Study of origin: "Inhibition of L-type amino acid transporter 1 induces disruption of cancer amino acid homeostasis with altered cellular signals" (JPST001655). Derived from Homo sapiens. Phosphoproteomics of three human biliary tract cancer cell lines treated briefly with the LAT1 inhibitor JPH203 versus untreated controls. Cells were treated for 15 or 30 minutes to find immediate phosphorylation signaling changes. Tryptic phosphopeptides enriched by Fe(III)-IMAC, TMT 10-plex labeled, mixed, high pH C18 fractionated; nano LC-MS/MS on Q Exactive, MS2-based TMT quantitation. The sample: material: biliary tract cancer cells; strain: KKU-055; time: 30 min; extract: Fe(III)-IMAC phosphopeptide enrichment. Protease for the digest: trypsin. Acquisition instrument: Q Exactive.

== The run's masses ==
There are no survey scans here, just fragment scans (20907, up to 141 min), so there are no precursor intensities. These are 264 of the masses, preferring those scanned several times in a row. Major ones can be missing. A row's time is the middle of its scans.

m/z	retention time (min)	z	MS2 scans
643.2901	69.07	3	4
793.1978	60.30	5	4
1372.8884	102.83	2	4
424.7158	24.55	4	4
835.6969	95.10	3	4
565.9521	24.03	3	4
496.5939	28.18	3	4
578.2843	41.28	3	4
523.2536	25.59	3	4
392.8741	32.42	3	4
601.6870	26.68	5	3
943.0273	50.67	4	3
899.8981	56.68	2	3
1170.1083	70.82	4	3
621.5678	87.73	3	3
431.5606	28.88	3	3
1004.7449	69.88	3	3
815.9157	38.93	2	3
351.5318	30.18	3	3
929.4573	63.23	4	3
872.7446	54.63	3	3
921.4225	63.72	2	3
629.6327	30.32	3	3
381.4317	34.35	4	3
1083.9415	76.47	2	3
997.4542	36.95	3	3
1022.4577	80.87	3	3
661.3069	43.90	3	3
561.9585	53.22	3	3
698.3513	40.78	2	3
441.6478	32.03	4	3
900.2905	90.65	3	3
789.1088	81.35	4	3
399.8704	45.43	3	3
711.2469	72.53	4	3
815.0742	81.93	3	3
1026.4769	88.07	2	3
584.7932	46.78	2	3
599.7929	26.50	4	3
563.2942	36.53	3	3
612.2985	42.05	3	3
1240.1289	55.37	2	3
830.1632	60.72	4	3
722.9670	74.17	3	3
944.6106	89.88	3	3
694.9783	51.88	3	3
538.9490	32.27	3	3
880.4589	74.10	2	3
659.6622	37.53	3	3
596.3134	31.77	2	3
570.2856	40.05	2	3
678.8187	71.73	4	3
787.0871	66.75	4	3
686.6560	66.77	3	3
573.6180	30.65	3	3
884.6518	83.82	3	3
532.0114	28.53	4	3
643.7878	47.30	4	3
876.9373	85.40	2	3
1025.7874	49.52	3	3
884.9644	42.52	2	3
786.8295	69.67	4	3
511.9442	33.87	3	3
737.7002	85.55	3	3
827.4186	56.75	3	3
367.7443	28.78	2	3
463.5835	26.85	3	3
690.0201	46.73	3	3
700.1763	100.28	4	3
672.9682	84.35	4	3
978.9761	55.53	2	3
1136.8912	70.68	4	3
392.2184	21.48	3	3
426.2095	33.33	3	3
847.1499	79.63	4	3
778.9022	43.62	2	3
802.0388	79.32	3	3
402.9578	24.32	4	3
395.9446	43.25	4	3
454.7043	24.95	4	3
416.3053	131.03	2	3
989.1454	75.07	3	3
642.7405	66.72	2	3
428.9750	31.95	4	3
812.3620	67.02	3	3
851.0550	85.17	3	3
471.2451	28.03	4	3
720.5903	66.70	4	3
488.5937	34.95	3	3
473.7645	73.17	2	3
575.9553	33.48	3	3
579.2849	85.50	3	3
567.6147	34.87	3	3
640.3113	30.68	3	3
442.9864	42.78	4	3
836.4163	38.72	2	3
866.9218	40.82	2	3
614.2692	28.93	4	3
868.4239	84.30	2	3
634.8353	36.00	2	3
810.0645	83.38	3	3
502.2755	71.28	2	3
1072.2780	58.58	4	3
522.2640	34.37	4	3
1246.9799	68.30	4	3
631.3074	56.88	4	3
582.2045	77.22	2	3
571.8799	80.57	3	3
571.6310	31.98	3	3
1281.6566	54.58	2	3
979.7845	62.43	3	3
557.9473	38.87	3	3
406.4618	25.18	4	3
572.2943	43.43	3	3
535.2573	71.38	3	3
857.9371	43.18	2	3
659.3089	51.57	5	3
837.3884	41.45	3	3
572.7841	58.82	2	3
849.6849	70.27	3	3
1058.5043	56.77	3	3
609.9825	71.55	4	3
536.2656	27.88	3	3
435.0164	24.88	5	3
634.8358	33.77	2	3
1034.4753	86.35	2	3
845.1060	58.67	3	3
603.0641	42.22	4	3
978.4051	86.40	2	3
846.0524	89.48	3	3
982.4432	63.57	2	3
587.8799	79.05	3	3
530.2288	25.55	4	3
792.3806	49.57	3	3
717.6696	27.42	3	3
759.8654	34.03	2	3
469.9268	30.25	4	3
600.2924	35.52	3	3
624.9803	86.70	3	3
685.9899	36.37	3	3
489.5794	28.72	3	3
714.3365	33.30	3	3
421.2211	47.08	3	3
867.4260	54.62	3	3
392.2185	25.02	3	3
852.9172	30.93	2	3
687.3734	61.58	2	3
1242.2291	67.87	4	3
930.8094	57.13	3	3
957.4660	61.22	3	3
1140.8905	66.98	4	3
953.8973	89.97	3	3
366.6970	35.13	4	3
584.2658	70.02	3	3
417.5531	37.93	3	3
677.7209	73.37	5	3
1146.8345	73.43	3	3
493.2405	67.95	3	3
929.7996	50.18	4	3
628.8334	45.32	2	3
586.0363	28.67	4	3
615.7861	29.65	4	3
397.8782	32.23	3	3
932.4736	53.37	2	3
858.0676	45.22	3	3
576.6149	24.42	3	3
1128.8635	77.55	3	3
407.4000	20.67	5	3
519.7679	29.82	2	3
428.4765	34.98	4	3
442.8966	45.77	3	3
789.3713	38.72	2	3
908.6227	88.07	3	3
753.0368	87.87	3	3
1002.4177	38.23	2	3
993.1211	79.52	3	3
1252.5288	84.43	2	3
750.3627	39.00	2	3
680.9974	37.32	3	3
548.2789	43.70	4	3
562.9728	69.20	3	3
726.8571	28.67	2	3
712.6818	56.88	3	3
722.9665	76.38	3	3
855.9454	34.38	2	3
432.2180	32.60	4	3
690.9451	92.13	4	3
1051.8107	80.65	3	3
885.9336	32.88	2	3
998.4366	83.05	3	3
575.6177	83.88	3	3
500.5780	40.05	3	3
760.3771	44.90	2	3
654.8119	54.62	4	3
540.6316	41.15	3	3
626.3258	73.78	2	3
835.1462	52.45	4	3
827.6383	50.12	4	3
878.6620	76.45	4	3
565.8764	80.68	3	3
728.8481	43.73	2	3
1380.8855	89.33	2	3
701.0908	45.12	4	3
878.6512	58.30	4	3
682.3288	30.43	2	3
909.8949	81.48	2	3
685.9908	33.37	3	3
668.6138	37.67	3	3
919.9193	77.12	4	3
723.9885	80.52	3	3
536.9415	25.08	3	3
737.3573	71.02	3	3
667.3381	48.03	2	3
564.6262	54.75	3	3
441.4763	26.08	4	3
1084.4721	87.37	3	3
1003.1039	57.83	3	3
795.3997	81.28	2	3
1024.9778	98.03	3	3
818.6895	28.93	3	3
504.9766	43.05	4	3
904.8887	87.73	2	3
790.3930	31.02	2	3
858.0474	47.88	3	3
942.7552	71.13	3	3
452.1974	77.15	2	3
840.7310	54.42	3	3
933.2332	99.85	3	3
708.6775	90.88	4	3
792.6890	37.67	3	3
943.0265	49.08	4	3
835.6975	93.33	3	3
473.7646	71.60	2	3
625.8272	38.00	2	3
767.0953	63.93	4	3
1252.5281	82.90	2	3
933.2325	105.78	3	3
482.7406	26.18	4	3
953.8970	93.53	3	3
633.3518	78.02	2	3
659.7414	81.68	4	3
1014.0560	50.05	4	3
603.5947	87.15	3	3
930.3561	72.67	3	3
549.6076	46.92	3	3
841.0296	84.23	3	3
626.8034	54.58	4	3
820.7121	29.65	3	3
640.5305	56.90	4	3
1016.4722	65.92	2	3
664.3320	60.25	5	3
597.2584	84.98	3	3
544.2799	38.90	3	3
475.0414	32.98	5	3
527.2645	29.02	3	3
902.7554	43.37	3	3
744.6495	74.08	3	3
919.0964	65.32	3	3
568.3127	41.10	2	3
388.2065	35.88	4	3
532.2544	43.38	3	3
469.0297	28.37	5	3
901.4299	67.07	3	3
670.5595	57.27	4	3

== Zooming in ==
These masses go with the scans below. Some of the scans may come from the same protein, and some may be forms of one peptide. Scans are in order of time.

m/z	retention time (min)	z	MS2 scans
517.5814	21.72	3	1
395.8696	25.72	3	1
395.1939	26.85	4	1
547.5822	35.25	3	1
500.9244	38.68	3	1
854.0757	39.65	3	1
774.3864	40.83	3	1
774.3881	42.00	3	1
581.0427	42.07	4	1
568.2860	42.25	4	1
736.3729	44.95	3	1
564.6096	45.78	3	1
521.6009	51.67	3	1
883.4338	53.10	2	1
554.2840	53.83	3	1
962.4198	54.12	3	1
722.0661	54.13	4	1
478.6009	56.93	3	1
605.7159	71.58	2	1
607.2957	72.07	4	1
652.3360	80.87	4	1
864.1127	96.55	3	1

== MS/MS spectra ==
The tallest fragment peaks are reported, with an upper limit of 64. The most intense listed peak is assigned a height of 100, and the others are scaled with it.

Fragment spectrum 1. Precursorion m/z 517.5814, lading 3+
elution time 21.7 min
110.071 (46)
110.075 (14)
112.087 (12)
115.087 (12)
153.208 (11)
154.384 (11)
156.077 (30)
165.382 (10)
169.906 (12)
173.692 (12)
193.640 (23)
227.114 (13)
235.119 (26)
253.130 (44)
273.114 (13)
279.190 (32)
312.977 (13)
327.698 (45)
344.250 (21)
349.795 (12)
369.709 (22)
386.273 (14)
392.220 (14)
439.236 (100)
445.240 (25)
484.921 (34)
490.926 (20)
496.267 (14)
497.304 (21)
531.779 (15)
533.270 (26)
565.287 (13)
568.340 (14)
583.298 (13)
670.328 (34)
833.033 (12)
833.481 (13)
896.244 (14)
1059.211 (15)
Peak assignments: 156.08 = y1+, 253.13 = y2+, 496.27 = y4+, 583.30 = y5+, 670.33 = y6+, 386.27 = b1+, 193.64 = b1++, 235.12 = y2-H2O+, 565.29 = y5-H2O+, 497.30 = b2-NH3+, 568.34 = b3-NH3+, 327.70 = b4-H3PO4++, 392.22 = b5-H3PO4++, 484.92 = parent-H3PO4+++, 110.07 = imm. H, 112.09 = imm. R-NH3
ID: (tmt)-RQAS(ph)ESSSRPH
Confidence in the match: 99%
From: Uridine-cytidine kinase 2 (UCK2, Q9BZX2)

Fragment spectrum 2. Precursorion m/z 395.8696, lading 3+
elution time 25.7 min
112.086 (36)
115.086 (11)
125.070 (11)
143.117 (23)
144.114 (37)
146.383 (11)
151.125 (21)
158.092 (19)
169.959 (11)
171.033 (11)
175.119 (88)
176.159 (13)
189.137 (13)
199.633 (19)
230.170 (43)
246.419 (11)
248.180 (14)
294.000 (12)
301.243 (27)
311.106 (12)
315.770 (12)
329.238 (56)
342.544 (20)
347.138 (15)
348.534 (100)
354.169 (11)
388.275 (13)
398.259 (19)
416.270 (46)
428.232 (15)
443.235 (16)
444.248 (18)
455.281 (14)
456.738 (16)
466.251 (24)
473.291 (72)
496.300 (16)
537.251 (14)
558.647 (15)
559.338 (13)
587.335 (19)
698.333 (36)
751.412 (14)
Peak assignments: 175.12 = y1+, 329.24 = b1+, 416.27 = b2+, 473.29 = b3+, 587.34 = b4+, 158.09 = y1-NH3+, 398.26 = b2-H2O+, 455.28 = b3-H2O+, 301.24 = a1+, 388.28 = a2+, 559.34 = a4+, 112.09 = imm. R-NH3, 230.17 = cleaved tag
ID: (tmt)-VSGNTS(ph)RR
Confidence in the match: 70%
Could also be: (tmt)-VSGNT(ph)SRR (confidence 30%)
The site of the modification is ambiguous.
From: Heterogeneous nuclear ribonucleoproteins C1/C2 (HNRNPC, P07910)

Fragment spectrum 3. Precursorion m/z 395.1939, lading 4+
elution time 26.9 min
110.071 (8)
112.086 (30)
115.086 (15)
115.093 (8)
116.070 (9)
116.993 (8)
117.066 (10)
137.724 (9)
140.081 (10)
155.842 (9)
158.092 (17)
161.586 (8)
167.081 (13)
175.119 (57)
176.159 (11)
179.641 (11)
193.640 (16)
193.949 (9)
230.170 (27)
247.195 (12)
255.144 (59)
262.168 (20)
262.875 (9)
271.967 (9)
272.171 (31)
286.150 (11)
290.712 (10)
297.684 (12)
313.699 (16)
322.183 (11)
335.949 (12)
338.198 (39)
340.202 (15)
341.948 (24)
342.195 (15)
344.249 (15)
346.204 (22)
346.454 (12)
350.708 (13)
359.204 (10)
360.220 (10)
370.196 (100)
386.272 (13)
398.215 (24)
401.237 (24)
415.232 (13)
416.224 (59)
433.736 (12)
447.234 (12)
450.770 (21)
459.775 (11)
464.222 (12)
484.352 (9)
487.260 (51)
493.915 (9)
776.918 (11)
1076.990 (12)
Peak assignments: 175.12 = y1+, 272.17 = y2+, 359.20 = y3+, 416.22 = y4+, 487.26 = y5+, 322.18 = y7++, 262.17 = b2++, 158.09 = y1-NH3+, 255.14 = y2-NH3+, 398.22 = y4-H2O+, 370.20 = b4-H3PO4++, 447.23 = b6-H3PO4++, 110.07 = imm. H, 112.09 = imm. R-NH3, 230.17 = cleaved tag
ID: (tmt)-HRM(ox)S(ph)PGVAGSPR at M+1
Confidence in the match: 98%
From: Nuclear receptor coactivator 2 (NCOA2, Q15596)

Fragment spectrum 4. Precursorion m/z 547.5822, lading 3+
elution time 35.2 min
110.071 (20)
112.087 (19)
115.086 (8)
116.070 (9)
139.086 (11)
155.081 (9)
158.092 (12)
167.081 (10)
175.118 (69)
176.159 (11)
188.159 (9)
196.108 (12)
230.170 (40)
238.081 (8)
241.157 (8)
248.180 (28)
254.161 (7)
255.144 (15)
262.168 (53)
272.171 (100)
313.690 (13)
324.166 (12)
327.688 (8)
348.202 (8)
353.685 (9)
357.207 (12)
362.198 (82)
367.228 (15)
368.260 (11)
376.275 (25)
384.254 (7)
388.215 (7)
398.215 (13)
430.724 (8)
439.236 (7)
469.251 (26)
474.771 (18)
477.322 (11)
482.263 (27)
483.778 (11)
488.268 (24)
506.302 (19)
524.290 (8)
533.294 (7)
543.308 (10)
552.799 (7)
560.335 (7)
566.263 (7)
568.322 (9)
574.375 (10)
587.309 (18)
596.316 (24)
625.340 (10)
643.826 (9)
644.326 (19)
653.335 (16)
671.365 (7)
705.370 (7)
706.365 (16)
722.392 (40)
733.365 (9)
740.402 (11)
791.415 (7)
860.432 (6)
Peak assignments: 175.12 = y1+, 272.17 = y2+, 367.23 = b1+, 262.17 = b2++, 327.69 = b3++, 158.09 = y1-NH3+, 254.16 = y2-H2O+, 255.14 = y2-NH3+, 398.22 = y4-H3PO4+, 469.25 = y5-H3PO4+, 568.32 = y6-H3PO4+, 625.34 = y7-H3PO4+, 722.39 = y8-H3PO4+, 506.30 = b2-NH3+, 362.20 = b4-H3PO4++, 439.24 = b6-H3PO4++, 524.29 = b8-H3PO4++, 552.80 = b9-H3PO4++, 155.08 = int PG, 110.07 = imm. H, 112.09 = imm. R-NH3, 230.17 = cleaved tag
ID: (tmt)-HRMS(ph)PGVAGS(ph)PR
Confidence in the match: 99%
From: Nuclear receptor coactivator 2 (NCOA2, Q15596)

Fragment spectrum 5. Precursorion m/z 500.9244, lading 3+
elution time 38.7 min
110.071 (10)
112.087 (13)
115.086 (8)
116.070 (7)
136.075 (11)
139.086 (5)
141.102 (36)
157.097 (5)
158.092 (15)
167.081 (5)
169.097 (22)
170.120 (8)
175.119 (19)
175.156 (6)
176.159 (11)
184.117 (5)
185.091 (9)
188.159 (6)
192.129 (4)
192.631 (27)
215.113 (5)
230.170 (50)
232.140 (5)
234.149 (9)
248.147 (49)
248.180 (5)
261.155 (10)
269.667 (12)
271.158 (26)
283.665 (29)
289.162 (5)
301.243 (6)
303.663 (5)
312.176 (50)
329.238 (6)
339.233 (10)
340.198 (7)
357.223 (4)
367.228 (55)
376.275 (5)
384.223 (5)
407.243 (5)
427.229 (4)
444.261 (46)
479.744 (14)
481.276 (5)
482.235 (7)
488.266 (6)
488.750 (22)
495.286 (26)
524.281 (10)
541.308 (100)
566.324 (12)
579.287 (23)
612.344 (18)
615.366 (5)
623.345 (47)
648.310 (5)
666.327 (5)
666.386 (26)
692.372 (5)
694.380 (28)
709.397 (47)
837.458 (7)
Peak assignments: 175.12 = y1+, 367.23 = b1+, 184.12 = b1++, 495.29 = b2+, 248.15 = b2++, 566.32 = b3+, 283.67 = b3++, 623.35 = b4+, 312.18 = b4++, 694.38 = b5+, 158.09 = y1-NH3+, 357.22 = y3-H3PO4+, 541.31 = y5-H3PO4+, 271.16 = y5-H3PO4++, 612.34 = y6-H3PO4+, 709.40 = y7-H3PO4+, 837.46 = y9-H3PO4+, 303.66 = b4-NH3++, 339.23 = a1+, 666.39 = a5+, 141.10 = int AP-CO, 157.10 = int PS-CO, 167.08 = int PS-H2O, 169.10 = int AP, 185.09 = int PS, 110.07 = imm. H, 112.09 = imm. R-NH3, 230.17 = cleaved tag
ID: (tmt)-HQAGAPAPSLS(ph)R
Confidence in the match: 80%
Could also be: (tmt)-HQAGAPAPS(ph)LSR (confidence 15%)
The site of the modification is ambiguous.
From: Chromodomain-helicase-DNA-binding protein 8 (CHD8, Q9HCK8)

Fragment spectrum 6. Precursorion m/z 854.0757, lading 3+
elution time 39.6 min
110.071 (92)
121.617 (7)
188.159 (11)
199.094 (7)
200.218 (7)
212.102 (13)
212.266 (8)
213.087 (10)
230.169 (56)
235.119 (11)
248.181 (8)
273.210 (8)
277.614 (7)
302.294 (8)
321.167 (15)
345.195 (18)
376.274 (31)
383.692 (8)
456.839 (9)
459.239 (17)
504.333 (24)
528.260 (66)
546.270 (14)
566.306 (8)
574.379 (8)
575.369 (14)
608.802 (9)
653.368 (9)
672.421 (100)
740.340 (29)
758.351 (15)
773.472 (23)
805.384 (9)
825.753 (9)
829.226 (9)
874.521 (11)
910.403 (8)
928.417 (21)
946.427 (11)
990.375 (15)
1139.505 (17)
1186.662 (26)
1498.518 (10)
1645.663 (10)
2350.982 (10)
Peak assignments: 376.27 = y1+, 504.33 = y2+, 575.37 = y3+, 672.42 = y4+, 773.47 = y5+, 874.52 = y6+, 1186.66 = y9+, 345.20 = b1+, 459.24 = b2+, 546.27 = b3+, 758.35 = b5+, 528.26 = b3-H2O+, 740.34 = b5-H2O+, 928.42 = b7-H3PO4+, 1139.51 = b9-H3PO4+, 212.10 = int PN, 213.09 = int PD, 235.12 = int HP, 110.07 = imm. H, 230.17 = cleaved tag
ID: (tmt)-DNSPDST(ph)PNHPSQTTPAQK(tmt)
Confidence in the match: 65%
Could also be: (tmt)-DNSPDS(ph)TPNHPSQTTPAQK(tmt) (confidence 25%)
The site of the modification is ambiguous.
From: Ankyrin repeat domain-containing protein 12 (ANKRD12, Q6UB98)

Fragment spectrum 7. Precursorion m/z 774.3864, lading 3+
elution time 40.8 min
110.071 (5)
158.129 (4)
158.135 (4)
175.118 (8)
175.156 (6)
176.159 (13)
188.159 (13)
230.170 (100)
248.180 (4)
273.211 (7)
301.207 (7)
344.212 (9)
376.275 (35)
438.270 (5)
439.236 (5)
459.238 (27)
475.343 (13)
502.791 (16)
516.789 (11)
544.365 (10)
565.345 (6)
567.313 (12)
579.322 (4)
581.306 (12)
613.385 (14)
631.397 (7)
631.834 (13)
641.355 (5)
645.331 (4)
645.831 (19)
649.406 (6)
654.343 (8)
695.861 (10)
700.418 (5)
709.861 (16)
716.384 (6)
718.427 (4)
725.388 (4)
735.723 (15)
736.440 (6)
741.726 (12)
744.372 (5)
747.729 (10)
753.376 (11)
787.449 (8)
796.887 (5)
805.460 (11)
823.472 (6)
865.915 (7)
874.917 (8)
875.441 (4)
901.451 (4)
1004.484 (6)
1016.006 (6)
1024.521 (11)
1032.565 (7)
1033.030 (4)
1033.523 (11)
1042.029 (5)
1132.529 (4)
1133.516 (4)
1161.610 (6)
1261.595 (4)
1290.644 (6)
Peak assignments: 376.28 = y1+, 475.34 = y2+, 344.21 = b1+, 459.24 = b2+, 1032.57 = b5+, 516.79 = b5++, 1161.61 = b6+, 581.31 = b6++, 1290.64 = b7+, 645.83 = b7++, 709.86 = b8++, 753.38 = b9++, 796.89 = b10++, 544.37 = y3-H3PO4+, 631.40 = y4-H3PO4+, 718.43 = y5-H3PO4+, 805.46 = y6-H3PO4+, 744.37 = b9-H2O++, 874.92 = b12-H3PO4++, 741.73 = parent-H3PO4+++, 230.17 = cleaved tag
ID: (tmt)-NDK(tmt)SEEEQSSSS(ph)VK(tmt)
Confidence in the match: 45%
Could also be: (tmt)-NDK(tmt)SEEEQS(ph)SSSVK(tmt) (confidence 40%); (tmt)-NDK(tmt)SEEEQSS(ph)SSVK(tmt) (confidence 10%)
The site of the modification is ambiguous.
From: Heterogeneous nuclear ribonucleoproteins C1/C2 (HNRNPC, P07910)

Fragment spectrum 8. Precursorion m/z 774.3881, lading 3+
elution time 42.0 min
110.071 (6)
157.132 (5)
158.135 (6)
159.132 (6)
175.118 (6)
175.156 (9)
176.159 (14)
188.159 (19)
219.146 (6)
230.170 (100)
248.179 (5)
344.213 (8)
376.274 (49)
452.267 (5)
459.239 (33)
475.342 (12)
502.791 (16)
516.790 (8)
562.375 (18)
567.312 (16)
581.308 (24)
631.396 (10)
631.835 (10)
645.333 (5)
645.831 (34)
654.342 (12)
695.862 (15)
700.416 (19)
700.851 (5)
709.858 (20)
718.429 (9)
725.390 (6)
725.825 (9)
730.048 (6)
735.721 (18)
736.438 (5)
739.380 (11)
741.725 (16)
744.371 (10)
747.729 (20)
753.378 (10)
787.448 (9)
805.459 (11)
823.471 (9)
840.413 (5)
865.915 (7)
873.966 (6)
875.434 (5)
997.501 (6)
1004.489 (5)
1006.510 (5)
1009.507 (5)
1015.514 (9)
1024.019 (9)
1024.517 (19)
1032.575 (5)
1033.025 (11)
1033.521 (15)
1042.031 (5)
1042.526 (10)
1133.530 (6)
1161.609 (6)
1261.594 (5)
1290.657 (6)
Peak assignments: 376.27 = y1+, 475.34 = y2+, 562.38 = y3+, 736.44 = y5+, 344.21 = b1+, 459.24 = b2+, 452.27 = b4++, 1032.58 = b5+, 516.79 = b5++, 1161.61 = b6+, 581.31 = b6++, 1290.66 = b7+, 645.83 = b7++, 709.86 = b8++, 631.40 = y4-H2O+, 718.43 = y5-H2O+, 805.46 = y6-H3PO4+, 700.85 = b8-H2O++, 744.37 = b9-H3PO4++, 741.73 = parent-H3PO4+++, 230.17 = cleaved tag
ID: (tmt)-NDK(tmt)SEEEQS(ph)SSSVK(tmt)
Confidence in the match: 50%
Could also be: (tmt)-NDK(tmt)SEEEQSSS(ph)SVK(tmt) (confidence 40%)
The site of the modification is ambiguous.
From: Heterogeneous nuclear ribonucleoproteins C1/C2 (HNRNPC, P07910)

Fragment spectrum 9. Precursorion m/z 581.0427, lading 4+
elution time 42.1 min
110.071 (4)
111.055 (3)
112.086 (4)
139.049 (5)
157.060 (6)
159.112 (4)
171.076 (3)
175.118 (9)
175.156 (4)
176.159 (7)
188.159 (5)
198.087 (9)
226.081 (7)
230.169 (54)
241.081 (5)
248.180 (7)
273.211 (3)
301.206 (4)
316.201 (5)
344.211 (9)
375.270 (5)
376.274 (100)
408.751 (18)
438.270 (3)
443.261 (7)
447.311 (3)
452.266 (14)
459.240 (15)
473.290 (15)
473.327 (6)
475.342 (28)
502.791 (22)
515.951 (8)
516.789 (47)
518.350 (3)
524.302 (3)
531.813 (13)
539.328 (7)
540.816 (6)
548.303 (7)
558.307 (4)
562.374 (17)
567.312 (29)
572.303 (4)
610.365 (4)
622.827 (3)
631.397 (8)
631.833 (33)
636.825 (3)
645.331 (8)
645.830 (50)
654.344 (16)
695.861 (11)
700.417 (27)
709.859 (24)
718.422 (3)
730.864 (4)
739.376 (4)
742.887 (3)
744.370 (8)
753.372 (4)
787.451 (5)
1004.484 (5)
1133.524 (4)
Peak assignments: 376.27 = y1+, 475.34 = y2+, 562.37 = y3+, 344.21 = b1+, 459.24 = b2+, 408.75 = b3++, 452.27 = b4++, 516.79 = b5++, 645.83 = b7++, 709.86 = b8++, 753.37 = b9++, 631.40 = y4-H3PO4+, 316.20 = y4-H3PO4++, 718.42 = y5-H3PO4+, 443.26 = b4-H2O++, 572.30 = b6-H2O++, 636.83 = b7-H2O++, 744.37 = b9-H2O++, 473.29 = int DK(tmt), 230.17 = cleaved tag
ID: (tmt)-NDK(tmt)SEEEQSSS(ph)SVK(tmt)
Confidence in the match: 75%
Could also be: (tmt)-NDK(tmt)SEEEQS(ph)SSSVK(tmt) (confidence 10%); (tmt)-NDK(tmt)SEEEQSS(ph)SSVK(tmt) (confidence 5%); (tmt)-NDK(tmt)SEEEQSSSS(ph)VK(tmt) (confidence 5%)
The site of the modification is ambiguous.
From: Heterogeneous nuclear ribonucleoproteins C1/C2 (HNRNPC, P07910)

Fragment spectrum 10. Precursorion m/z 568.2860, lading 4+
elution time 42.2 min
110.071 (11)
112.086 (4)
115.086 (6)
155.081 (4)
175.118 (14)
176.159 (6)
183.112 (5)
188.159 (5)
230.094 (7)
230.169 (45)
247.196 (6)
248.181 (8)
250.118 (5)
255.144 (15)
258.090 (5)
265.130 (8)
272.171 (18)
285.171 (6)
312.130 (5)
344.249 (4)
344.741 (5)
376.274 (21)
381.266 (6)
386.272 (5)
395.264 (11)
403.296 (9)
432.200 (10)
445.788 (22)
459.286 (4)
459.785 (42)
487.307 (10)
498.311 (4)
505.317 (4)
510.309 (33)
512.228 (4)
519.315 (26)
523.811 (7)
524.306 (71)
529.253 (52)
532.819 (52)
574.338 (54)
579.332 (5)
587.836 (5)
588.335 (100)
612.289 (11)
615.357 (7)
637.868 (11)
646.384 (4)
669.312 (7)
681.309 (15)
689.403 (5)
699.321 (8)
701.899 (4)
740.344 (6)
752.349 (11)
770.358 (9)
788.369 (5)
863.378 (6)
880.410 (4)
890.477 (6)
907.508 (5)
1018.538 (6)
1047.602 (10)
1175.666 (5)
Peak assignments: 175.12 = y1+, 272.17 = y2+, 432.20 = y3+, 529.25 = y4+, 265.13 = y4++, 344.74 = b2++, 395.26 = b3++, 459.79 = b4++, 1047.60 = b5+, 524.31 = b5++, 1175.67 = b6+, 588.34 = b6++, 637.87 = b7++, 701.90 = b8++, 255.14 = y2-NH3+, 512.23 = y4-NH3+, 612.29 = y5-H3PO4+, 699.32 = y6-H3PO4+, 770.36 = y7-H3PO4+, 579.33 = b6-H2O++, 230.09 = int PC(cam)-CO, 258.09 = int PC(cam), 112.09 = imm. R-NH3, 230.17 = cleaved tag
ID: (tmt)-K(tmt)TTEEQVQAST(ph)PC(cam)PR
Confidence in the match: 85%
Could also be: (tmt)-K(tmt)TTEEQVQAS(ph)TPC(cam)PR (confidence 10%)
The site of the modification is ambiguous.
From: Ribosome biogenesis protein BOP1 (BOP1, Q14137)

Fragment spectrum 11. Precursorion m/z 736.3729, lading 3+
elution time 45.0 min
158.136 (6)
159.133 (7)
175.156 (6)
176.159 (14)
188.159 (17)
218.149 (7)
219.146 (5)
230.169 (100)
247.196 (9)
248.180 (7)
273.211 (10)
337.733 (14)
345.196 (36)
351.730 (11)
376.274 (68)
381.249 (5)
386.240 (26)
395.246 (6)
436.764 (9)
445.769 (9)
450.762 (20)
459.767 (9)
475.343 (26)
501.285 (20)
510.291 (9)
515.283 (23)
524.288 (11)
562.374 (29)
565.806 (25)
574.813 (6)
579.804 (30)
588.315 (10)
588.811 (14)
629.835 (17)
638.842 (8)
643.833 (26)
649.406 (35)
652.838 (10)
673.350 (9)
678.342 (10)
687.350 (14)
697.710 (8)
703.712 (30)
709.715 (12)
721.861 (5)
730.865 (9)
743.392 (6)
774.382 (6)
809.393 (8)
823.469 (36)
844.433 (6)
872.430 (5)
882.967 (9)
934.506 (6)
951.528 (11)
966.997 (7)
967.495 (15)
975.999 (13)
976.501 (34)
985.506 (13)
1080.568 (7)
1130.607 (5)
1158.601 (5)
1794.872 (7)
Peak assignments: 376.27 = y1+, 475.34 = y2+, 562.37 = y3+, 649.41 = y4+, 823.47 = y6+, 951.53 = y7+, 1080.57 = y8+, 345.20 = b1+, 351.73 = b2++, 934.51 = y7-NH3+, 882.97 = y12-H3PO4++, 386.24 = b3-H3PO4++, 450.76 = b4-H3PO4++, 515.28 = b5-H3PO4++, 1158.60 = b6-H3PO4+, 579.80 = b6-H3PO4++, 643.83 = b7-H3PO4++, 687.35 = b8-H3PO4++, 730.87 = b9-H3PO4++, 774.38 = b10-H3PO4++, 703.71 = parent-H3PO4+++, 230.17 = cleaved tag
ID: (tmt)-DK(tmt)S(ph)EEEQSSSSVK(tmt)
Confidence in the match: 99%
From: Heterogeneous nuclear ribonucleoproteins C1/C2 (HNRNPC, P07910)

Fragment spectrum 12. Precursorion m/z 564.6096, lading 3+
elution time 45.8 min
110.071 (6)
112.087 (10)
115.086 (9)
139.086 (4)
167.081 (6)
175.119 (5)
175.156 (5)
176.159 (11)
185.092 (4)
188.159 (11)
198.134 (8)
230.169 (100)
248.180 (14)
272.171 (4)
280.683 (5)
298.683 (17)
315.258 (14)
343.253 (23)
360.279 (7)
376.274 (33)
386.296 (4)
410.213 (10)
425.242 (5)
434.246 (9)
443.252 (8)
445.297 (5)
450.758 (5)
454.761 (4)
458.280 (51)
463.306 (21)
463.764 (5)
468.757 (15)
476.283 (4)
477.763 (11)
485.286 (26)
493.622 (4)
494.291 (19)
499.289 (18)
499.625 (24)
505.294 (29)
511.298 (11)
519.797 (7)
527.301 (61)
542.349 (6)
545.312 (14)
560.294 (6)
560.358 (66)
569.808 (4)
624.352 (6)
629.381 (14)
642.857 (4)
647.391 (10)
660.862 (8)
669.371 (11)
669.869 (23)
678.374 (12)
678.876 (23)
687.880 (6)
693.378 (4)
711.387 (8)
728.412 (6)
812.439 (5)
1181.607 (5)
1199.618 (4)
Peak assignments: 376.27 = y1+, 463.31 = y2+, 560.36 = y3+, 280.68 = y3++, 343.25 = b1+, 458.28 = b2+, 445.30 = y2-H2O+, 542.35 = y3-H2O+, 272.17 = y3-NH3++, 629.38 = y4-H3PO4+, 485.29 = y7-H3PO4++, 527.30 = b3-H3PO4+, 624.35 = b4-H3PO4+, 711.39 = b5-H3PO4+, 434.25 = b6-H3PO4++, 315.26 = a1+, 112.09 = imm. R-NH3, 230.17 = cleaved tag
ID: (tmt)-LDS(ph)PSRS(ph)PSK(tmt)
Confidence in the match: 85%
Could also be: (tmt)-LDSPS(ph)RS(ph)PSK(tmt) (confidence 10%)
The site of the modification is ambiguous.
From: Phospholipid transfer protein C2CD2L (C2CD2L, O14523)

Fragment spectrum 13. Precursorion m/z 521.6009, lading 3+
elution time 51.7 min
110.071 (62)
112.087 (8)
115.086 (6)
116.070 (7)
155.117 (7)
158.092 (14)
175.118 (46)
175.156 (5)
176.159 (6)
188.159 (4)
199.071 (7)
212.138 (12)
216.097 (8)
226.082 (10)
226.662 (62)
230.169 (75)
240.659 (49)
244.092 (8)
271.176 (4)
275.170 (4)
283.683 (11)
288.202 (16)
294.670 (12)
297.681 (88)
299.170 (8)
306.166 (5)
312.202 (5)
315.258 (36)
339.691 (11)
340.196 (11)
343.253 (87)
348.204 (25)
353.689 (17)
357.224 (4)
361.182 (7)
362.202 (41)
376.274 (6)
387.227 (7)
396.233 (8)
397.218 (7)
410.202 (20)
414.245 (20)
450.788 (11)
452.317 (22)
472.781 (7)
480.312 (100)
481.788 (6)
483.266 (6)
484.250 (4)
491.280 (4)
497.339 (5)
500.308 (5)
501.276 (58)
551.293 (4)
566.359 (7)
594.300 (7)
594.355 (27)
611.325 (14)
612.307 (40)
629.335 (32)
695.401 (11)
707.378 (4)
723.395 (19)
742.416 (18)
Peak assignments: 175.12 = y1+, 288.20 = y2+, 343.25 = b1+, 480.31 = b2+, 240.66 = b2++, 594.36 = b3+, 297.68 = b3++, 723.40 = b4+, 362.20 = b4++, 158.09 = y1-NH3+, 271.18 = y2-NH3+, 357.22 = y3-H3PO4+, 414.25 = y4-H3PO4+, 501.28 = y5-H3PO4+, 629.34 = y6-H3PO4+, 742.42 = y7-H3PO4+, 353.69 = b4-NH3++, 315.26 = a1+, 452.32 = a2+, 566.36 = a3+, 695.40 = a4+, 216.10 = int QS, 226.08 = int NE-H2O, 244.09 = int NE, 110.07 = imm. H, 112.09 = imm. R-NH3, 230.17 = cleaved tag
ID: (tmt)-LHNELQSGS(ph)LR
Confidence in the match: 95%
From: RRP12-like protein (RRP12, Q5JTH9)

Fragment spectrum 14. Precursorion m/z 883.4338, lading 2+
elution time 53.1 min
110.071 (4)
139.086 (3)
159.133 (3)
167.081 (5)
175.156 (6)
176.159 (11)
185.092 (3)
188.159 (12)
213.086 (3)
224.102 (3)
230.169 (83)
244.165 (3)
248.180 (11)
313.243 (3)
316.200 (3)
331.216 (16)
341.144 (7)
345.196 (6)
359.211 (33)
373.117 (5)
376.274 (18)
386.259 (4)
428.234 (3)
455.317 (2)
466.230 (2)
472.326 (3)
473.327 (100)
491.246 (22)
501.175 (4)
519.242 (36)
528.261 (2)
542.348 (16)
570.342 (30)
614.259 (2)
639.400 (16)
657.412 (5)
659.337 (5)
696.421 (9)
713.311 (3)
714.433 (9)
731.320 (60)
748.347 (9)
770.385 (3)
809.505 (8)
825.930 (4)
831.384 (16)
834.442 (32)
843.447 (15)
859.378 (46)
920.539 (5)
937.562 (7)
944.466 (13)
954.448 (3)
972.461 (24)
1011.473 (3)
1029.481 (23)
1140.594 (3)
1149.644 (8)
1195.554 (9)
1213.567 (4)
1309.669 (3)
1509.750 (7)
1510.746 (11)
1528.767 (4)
Peak assignments: 376.27 = y1+, 473.33 = y2+, 359.21 = b1+, 519.24 = b2+, 731.32 = b4+, 859.38 = b5+, 972.46 = b6+, 1029.48 = b7+, 455.32 = y2-H2O+, 542.35 = y3-H3PO4+, 639.40 = y4-H3PO4+, 696.42 = y5-H3PO4+, 809.51 = y6-H3PO4+, 937.56 = y7-H3PO4+, 1149.64 = y9-H3PO4+, 1309.67 = y10-H3PO4+, 713.31 = b4-H2O+, 954.45 = b6-H2O+, 1011.47 = b7-H2O+, 1195.55 = b9-H3PO4+, 331.22 = a1+, 491.25 = a2+, 831.38 = a5+, 944.47 = a6+, 834.44 = parent-H3PO4++, 185.09 = int PD-CO, 213.09 = int PD, 341.14 = int PDQ, 373.12 = int C(cam)PD, 501.18 = int C(cam)PDQ, 230.17 = cleaved tag
ID: (tmt)-EC(cam)PDQLGPS(ph)PK(tmt)
Confidence in the match: 99%
From: Nuclear receptor coactivator 2 (NCOA2, Q15596)

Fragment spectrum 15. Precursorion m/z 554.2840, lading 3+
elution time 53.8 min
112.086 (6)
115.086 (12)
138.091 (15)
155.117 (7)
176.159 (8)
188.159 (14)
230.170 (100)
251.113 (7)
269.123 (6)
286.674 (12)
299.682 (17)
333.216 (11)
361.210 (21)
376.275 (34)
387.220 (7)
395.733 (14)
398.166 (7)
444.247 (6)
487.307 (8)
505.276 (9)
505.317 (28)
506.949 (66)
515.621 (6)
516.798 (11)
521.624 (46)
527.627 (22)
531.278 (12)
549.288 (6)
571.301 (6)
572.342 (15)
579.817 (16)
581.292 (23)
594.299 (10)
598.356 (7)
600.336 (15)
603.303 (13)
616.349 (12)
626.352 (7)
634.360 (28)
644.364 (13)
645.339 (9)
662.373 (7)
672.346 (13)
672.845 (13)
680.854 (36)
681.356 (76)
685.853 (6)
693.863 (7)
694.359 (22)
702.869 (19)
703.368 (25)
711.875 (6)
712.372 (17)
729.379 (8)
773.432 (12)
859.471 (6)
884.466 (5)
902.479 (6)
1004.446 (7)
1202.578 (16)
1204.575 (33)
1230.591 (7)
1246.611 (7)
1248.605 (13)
Peak assignments: 376.28 = y1+, 505.32 = y2+, 634.36 = y3+, 395.73 = y4++, 516.80 = y6++, 361.21 = b1+, 487.31 = y2-H2O+, 616.35 = y3-H2O+, 773.43 = y4-NH3+, 387.22 = y4-NH3++, 902.48 = y5-NH3+, 444.25 = b2-H3PO4+, 531.28 = b3-H3PO4+, 644.36 = b4-H3PO4+, 594.30 = b8-H3PO4++, 333.22 = a1+, 521.62 = parent-H3PO4+++, 112.09 = imm. R-NH3, 230.17 = cleaved tag
ID: (tmt)-MT(ph)SIEREEK(tmt)
Confidence in the match: 65%
Could also be: (tmt)-MTS(ph)IEREEK(tmt) (confidence 35%)
The site of the modification is ambiguous.
From: Nucleosome-remodeling factor subunit BPTF (BPTF, Q12830)

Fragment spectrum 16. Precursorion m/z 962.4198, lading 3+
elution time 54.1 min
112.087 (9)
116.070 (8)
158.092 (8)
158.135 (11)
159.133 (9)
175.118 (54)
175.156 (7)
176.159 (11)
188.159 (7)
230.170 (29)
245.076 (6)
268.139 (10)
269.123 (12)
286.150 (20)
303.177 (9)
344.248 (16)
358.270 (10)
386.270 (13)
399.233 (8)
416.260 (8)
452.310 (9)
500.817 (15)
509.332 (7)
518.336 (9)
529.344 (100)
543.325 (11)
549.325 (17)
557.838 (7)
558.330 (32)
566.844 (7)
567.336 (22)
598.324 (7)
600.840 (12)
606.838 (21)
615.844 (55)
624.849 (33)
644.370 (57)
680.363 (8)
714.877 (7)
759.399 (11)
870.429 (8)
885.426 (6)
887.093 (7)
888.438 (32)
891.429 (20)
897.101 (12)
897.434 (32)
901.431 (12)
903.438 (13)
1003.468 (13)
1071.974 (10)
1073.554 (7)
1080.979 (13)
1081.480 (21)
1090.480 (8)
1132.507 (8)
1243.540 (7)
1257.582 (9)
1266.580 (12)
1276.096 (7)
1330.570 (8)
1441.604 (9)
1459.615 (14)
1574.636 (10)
Peak assignments: 175.12 = y1+, 303.18 = y2+, 416.26 = y3+, 529.34 = y4+, 644.37 = y5+, 759.40 = y6+, 888.44 = y7+, 1003.47 = y8+, 1132.51 = y9+, 386.27 = b1+, 158.09 = y1-NH3+, 286.15 = y2-NH3+, 399.23 = y3-NH3+, 870.43 = y7-H2O+, 1243.54 = y10-H2O+, 1330.57 = y11-H3PO4+, 1459.62 = y12-H3PO4+, 1574.64 = y13-H3PO4+, 500.82 = b5-H3PO4++, 558.33 = b6-H3PO4++, 615.84 = b7-H3PO4++, 680.36 = b8-H3PO4++, 245.08 = int DE, 112.09 = imm. R-NH3, 230.17 = cleaved tag
ID: (tmt)-RK(tmt)TSS(ph)DDES(ph)EEDEDDLLQR
Confidence in the match: 70%
Could also be: (tmt)-RK(tmt)TS(ph)SDDES(ph)EEDEDDLLQR (confidence 15%); (tmt)-RK(tmt)T(ph)SSDDES(ph)EEDEDDLLQR (confidence 10%)
The site of the modification is ambiguous.
From: U3 small nucleolar RNA-associated protein 18 homolog (UTP18, Q9Y5J1)

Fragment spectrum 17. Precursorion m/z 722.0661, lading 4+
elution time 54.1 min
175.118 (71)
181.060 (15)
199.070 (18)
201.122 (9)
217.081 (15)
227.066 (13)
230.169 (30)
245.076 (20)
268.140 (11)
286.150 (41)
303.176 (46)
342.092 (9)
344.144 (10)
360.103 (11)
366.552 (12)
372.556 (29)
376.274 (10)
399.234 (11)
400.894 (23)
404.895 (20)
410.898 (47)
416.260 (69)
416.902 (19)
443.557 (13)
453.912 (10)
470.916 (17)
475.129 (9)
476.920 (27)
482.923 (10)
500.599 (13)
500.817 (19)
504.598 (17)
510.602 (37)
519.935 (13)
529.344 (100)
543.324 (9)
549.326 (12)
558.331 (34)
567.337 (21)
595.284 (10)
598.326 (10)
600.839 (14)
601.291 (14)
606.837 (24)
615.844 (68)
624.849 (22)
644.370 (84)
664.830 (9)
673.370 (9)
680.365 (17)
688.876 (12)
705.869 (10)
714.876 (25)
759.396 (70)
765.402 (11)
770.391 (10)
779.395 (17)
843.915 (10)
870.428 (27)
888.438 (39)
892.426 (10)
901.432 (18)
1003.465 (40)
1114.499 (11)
Peak assignments: 175.12 = y1+, 303.18 = y2+, 416.26 = y3+, 529.34 = y4+, 644.37 = y5+, 759.40 = y6+, 888.44 = y7+, 1003.47 = y8+, 664.83 = b7++, 443.56 = b7+++, 286.15 = y2-NH3+, 399.23 = y3-NH3+, 870.43 = y7-H2O+, 1114.50 = y9-H2O+, 500.82 = b5-H3PO4++, 558.33 = b6-H3PO4++, 615.84 = b7-H3PO4++, 680.37 = b8-H3PO4++, 217.08 = int DE-CO, 227.07 = int DE-H2O, 245.08 = int DE, 342.09 = int DDE-H2O, 344.14 = int DDL, 360.10 = int DDE, 475.13 = int DEDD, 230.17 = cleaved tag
ID: (tmt)-RK(tmt)TSS(ph)DDES(ph)EEDEDDLLQR
Confidence in the match: 55%
Could also be: (tmt)-RK(tmt)TS(ph)SDDES(ph)EEDEDDLLQR (confidence 30%); (tmt)-RK(tmt)T(ph)SSDDES(ph)EEDEDDLLQR (confidence 15%)
The site of the modification is ambiguous.
From: U3 small nucleolar RNA-associated protein 18 homolog (UTP18, Q9Y5J1)

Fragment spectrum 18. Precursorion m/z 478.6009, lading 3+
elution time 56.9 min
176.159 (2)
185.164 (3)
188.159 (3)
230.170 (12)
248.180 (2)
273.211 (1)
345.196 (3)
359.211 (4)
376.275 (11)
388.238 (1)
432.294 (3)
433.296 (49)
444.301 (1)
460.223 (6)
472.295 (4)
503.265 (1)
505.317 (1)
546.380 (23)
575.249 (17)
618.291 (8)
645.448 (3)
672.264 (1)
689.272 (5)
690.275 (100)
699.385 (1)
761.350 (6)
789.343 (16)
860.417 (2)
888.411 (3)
Peak assignments: 376.28 = y1+, 433.30 = y2+, 546.38 = y3+, 645.45 = y4+, 345.20 = b1+, 460.22 = b2+, 575.25 = b3+, 690.28 = b4+, 789.34 = b5+, 888.41 = b6+, 672.26 = b4-H2O+, 761.35 = a5+, 860.42 = a6+, 230.17 = cleaved tag
ID: (tmt)-DDDDVVIGK(tmt)
Confidence in the match: 99%
From: Actin-related protein 2/3 complex subunit 2 (ARPC2, O15144)

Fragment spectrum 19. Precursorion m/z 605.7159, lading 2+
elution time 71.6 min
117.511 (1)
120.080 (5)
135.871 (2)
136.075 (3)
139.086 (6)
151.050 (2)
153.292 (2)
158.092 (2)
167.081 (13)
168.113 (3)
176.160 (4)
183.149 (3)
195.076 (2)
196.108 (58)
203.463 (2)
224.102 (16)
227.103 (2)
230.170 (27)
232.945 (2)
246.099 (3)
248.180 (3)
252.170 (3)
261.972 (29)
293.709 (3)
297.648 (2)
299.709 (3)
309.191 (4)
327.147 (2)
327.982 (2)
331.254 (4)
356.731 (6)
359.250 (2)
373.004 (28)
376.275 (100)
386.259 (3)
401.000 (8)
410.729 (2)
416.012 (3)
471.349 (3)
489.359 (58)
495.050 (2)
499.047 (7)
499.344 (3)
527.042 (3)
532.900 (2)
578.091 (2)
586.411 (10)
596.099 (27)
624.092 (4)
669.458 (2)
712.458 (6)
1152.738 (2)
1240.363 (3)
Peak assignments: no assignments
ID: no confident match

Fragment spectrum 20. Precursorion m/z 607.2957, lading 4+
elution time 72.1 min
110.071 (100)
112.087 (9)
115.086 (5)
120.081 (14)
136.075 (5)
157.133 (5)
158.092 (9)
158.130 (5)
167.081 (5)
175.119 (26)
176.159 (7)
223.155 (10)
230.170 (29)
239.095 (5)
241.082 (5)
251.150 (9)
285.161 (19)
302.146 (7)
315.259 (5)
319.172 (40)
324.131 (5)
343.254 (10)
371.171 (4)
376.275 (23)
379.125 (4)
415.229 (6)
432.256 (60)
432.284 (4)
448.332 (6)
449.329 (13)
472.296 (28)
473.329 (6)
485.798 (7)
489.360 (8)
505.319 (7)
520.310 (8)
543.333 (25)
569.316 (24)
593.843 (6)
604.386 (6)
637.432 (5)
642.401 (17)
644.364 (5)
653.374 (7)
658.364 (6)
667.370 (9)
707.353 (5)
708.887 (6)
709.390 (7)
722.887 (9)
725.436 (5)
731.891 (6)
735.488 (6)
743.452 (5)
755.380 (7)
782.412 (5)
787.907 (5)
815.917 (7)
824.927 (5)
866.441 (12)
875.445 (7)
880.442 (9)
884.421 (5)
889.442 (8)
Peak assignments: 175.12 = y1+, 319.17 = y3+, 432.26 = y4+, 569.32 = y5+, 285.16 = y5++, 755.38 = y7+, 884.42 = y8+, 343.25 = b1+, 472.30 = b2+, 543.33 = b3+, 642.40 = b4+, 743.45 = b5+, 485.80 = b7++, 707.35 = b10++, 158.09 = y1-NH3+, 302.15 = y3-NH3+, 415.23 = y4-NH3+, 725.44 = b5-H2O+, 520.31 = b8-H3PO4++, 593.84 = b9-H3PO4++, 658.36 = b10-H3PO4++, 722.89 = b11-H3PO4++, 815.92 = b13-H3PO4++, 880.44 = b14-H3PO4++, 315.26 = a1+, 223.16 = int HL-CO, 251.15 = int HL, 324.13 = int GEH, 110.07 = imm. H, 112.09 = imm. R-NH3, 120.08 = imm. F, 230.17 = cleaved tag
ID: (tmt)-LEAVTARS(ph)FEEEGEHLGSR
Confidence in the match: 95%
From: Oxysterol-binding protein-related protein 1 (OSBPL1A, Q9BXW6)

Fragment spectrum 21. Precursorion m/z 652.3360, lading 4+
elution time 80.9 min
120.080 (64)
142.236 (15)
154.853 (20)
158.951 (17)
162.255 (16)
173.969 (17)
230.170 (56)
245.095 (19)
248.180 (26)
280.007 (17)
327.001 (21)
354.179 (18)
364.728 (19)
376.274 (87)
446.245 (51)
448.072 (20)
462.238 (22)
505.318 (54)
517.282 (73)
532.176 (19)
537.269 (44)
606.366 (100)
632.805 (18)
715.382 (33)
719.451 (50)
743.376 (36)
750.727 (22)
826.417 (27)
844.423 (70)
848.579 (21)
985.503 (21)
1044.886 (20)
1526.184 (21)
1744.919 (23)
Peak assignments: 376.27 = y1+, 505.32 = y2+, 606.37 = y3+, 719.45 = y4+, 446.25 = b2+, 517.28 = b3+, 743.38 = b5+, 844.42 = b6+, 826.42 = b6-H2O+, 715.38 = a5+, 245.10 = int PM(ox), 230.17 = cleaved tag
ID: (tmt)-SEAPETPM(ox)EEEAELVLTEK(tmt)
Confidence in the match: 90%
From: RRP12-like protein (RRP12, Q5JTH9)

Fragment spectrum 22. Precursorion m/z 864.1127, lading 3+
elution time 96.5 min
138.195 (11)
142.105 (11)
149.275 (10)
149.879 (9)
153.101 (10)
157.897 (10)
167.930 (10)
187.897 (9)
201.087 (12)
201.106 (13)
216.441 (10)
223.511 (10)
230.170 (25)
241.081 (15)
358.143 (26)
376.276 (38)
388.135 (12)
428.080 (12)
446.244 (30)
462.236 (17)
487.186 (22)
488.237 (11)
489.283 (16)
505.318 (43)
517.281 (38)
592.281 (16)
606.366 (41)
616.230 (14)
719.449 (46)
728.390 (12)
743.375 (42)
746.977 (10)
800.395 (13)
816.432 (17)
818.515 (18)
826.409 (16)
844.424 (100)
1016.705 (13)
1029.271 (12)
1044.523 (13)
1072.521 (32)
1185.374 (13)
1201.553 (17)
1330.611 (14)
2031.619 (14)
Relative to scan 21, the neutral mass is about 16.00 Da lighter. The peaks in common include that scan's b2+, b3+, b5+, b6+, y1+, y2+, y3+ and y4+.
Peak assignments: 376.28 = y1+, 505.32 = y2+, 606.37 = y3+, 719.45 = y4+, 818.52 = y5+, 446.24 = b2+, 517.28 = b3+, 743.38 = b5+, 844.42 = b6+, 1072.52 = b8+, 1201.55 = b9+, 1330.61 = b10+, 826.41 = b6-H2O+, 489.28 = a3+, 816.43 = a6+, 1044.52 = a8+, 201.09 = int EA, 358.14 = int PME, 388.14 = int EEE, 487.19 = int PMEE, 616.23 = int PMEEE, 230.17 = cleaved tag
ID: (tmt)-SEAPETPMEEEAELVLTEK(tmt)
Confidence in the match: 99%
From: RRP12-like protein (RRP12, Q5JTH9)

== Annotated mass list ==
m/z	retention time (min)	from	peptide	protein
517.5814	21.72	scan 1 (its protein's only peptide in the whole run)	(tmt)-RQAS(ph)ESSSRPH	UCK2 (rests on one peptide)
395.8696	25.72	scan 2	(tmt)-VSGNTS(ph)RR (site uncertain)	HNRNPC
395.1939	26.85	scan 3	(tmt)-HRM(ox)S(ph)PGVAGSPR at M+1	NCOA2
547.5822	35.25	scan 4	(tmt)-HRMS(ph)PGVAGS(ph)PR	NCOA2
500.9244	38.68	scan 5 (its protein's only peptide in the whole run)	(tmt)-HQAGAPAPSLS(ph)R (site uncertain)	CHD8 (rests on one peptide)
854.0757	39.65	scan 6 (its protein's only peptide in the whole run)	(tmt)-DNSPDST(ph)PNHPSQTTPAQK(tmt) (site uncertain)	ANKRD12 (rests on one peptide)
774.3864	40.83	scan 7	(tmt)-NDK(tmt)SEEEQSSSS(ph)VK(tmt) (site uncertain)	HNRNPC
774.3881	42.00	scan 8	(tmt)-NDK(tmt)SEEEQS(ph)SSSVK(tmt) (site uncertain)	HNRNPC
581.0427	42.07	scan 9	(tmt)-NDK(tmt)SEEEQSSS(ph)SVK(tmt) (site uncertain)	HNRNPC
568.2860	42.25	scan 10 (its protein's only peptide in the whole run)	(tmt)-K(tmt)TTEEQVQAST(ph)PC(cam)PR (site uncertain)	BOP1 (rests on one peptide)
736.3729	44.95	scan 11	(tmt)-DK(tmt)S(ph)EEEQSSSSVK(tmt)	HNRNPC
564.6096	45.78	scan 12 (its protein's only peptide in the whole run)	(tmt)-LDS(ph)PSRS(ph)PSK(tmt) (site uncertain)	C2CD2L (rests on one peptide)
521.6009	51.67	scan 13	(tmt)-LHNELQSGS(ph)LR	RRP12
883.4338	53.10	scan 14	(tmt)-EC(cam)PDQLGPS(ph)PK(tmt)	NCOA2
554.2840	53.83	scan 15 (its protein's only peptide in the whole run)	(tmt)-MT(ph)SIEREEK(tmt) (site uncertain)	BPTF (rests on one peptide)
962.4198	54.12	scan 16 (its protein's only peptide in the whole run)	(tmt)-RK(tmt)TSS(ph)DDES(ph)EEDEDDLLQR (site uncertain)	UTP18 (rests on one peptide)
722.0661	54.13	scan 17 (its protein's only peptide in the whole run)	(tmt)-RK(tmt)TSS(ph)DDES(ph)EEDEDDLLQR (site uncertain)	UTP18 (rests on one peptide)
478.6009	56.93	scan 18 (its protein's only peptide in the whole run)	(tmt)-DDDDVVIGK(tmt)	ARPC2 (rests on one peptide)
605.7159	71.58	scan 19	no label	-
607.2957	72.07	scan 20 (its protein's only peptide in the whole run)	(tmt)-LEAVTARS(ph)FEEEGEHLGSR	OSBPL1A (rests on one peptide)
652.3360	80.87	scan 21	(tmt)-SEAPETPM(ox)EEEAELVLTEK(tmt)	RRP12
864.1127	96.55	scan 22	(tmt)-SEAPETPMEEEAELVLTEK(tmt)	RRP12

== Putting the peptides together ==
- Scans 2, 7, 8, 9 and 11: 3 peptides of Heterogeneous nuclear ribonucleoproteins C1/C2 (HNRNPC, P07910). These scans cover residues 161-168 and 230-243 of its 306 residues.
- Scans 3, 4 and 14: 2 peptides of Nuclear receptor coactivator 2 (NCOA2, Q15596). These scans cover residues 21-31 and 490-501 of its 1464 residues.
- Scans 13, 21 and 22: 2 peptides of RRP12-like protein (RRP12, Q5JTH9). These scans cover residues 58-68 and 72-90 of its 1297 residues.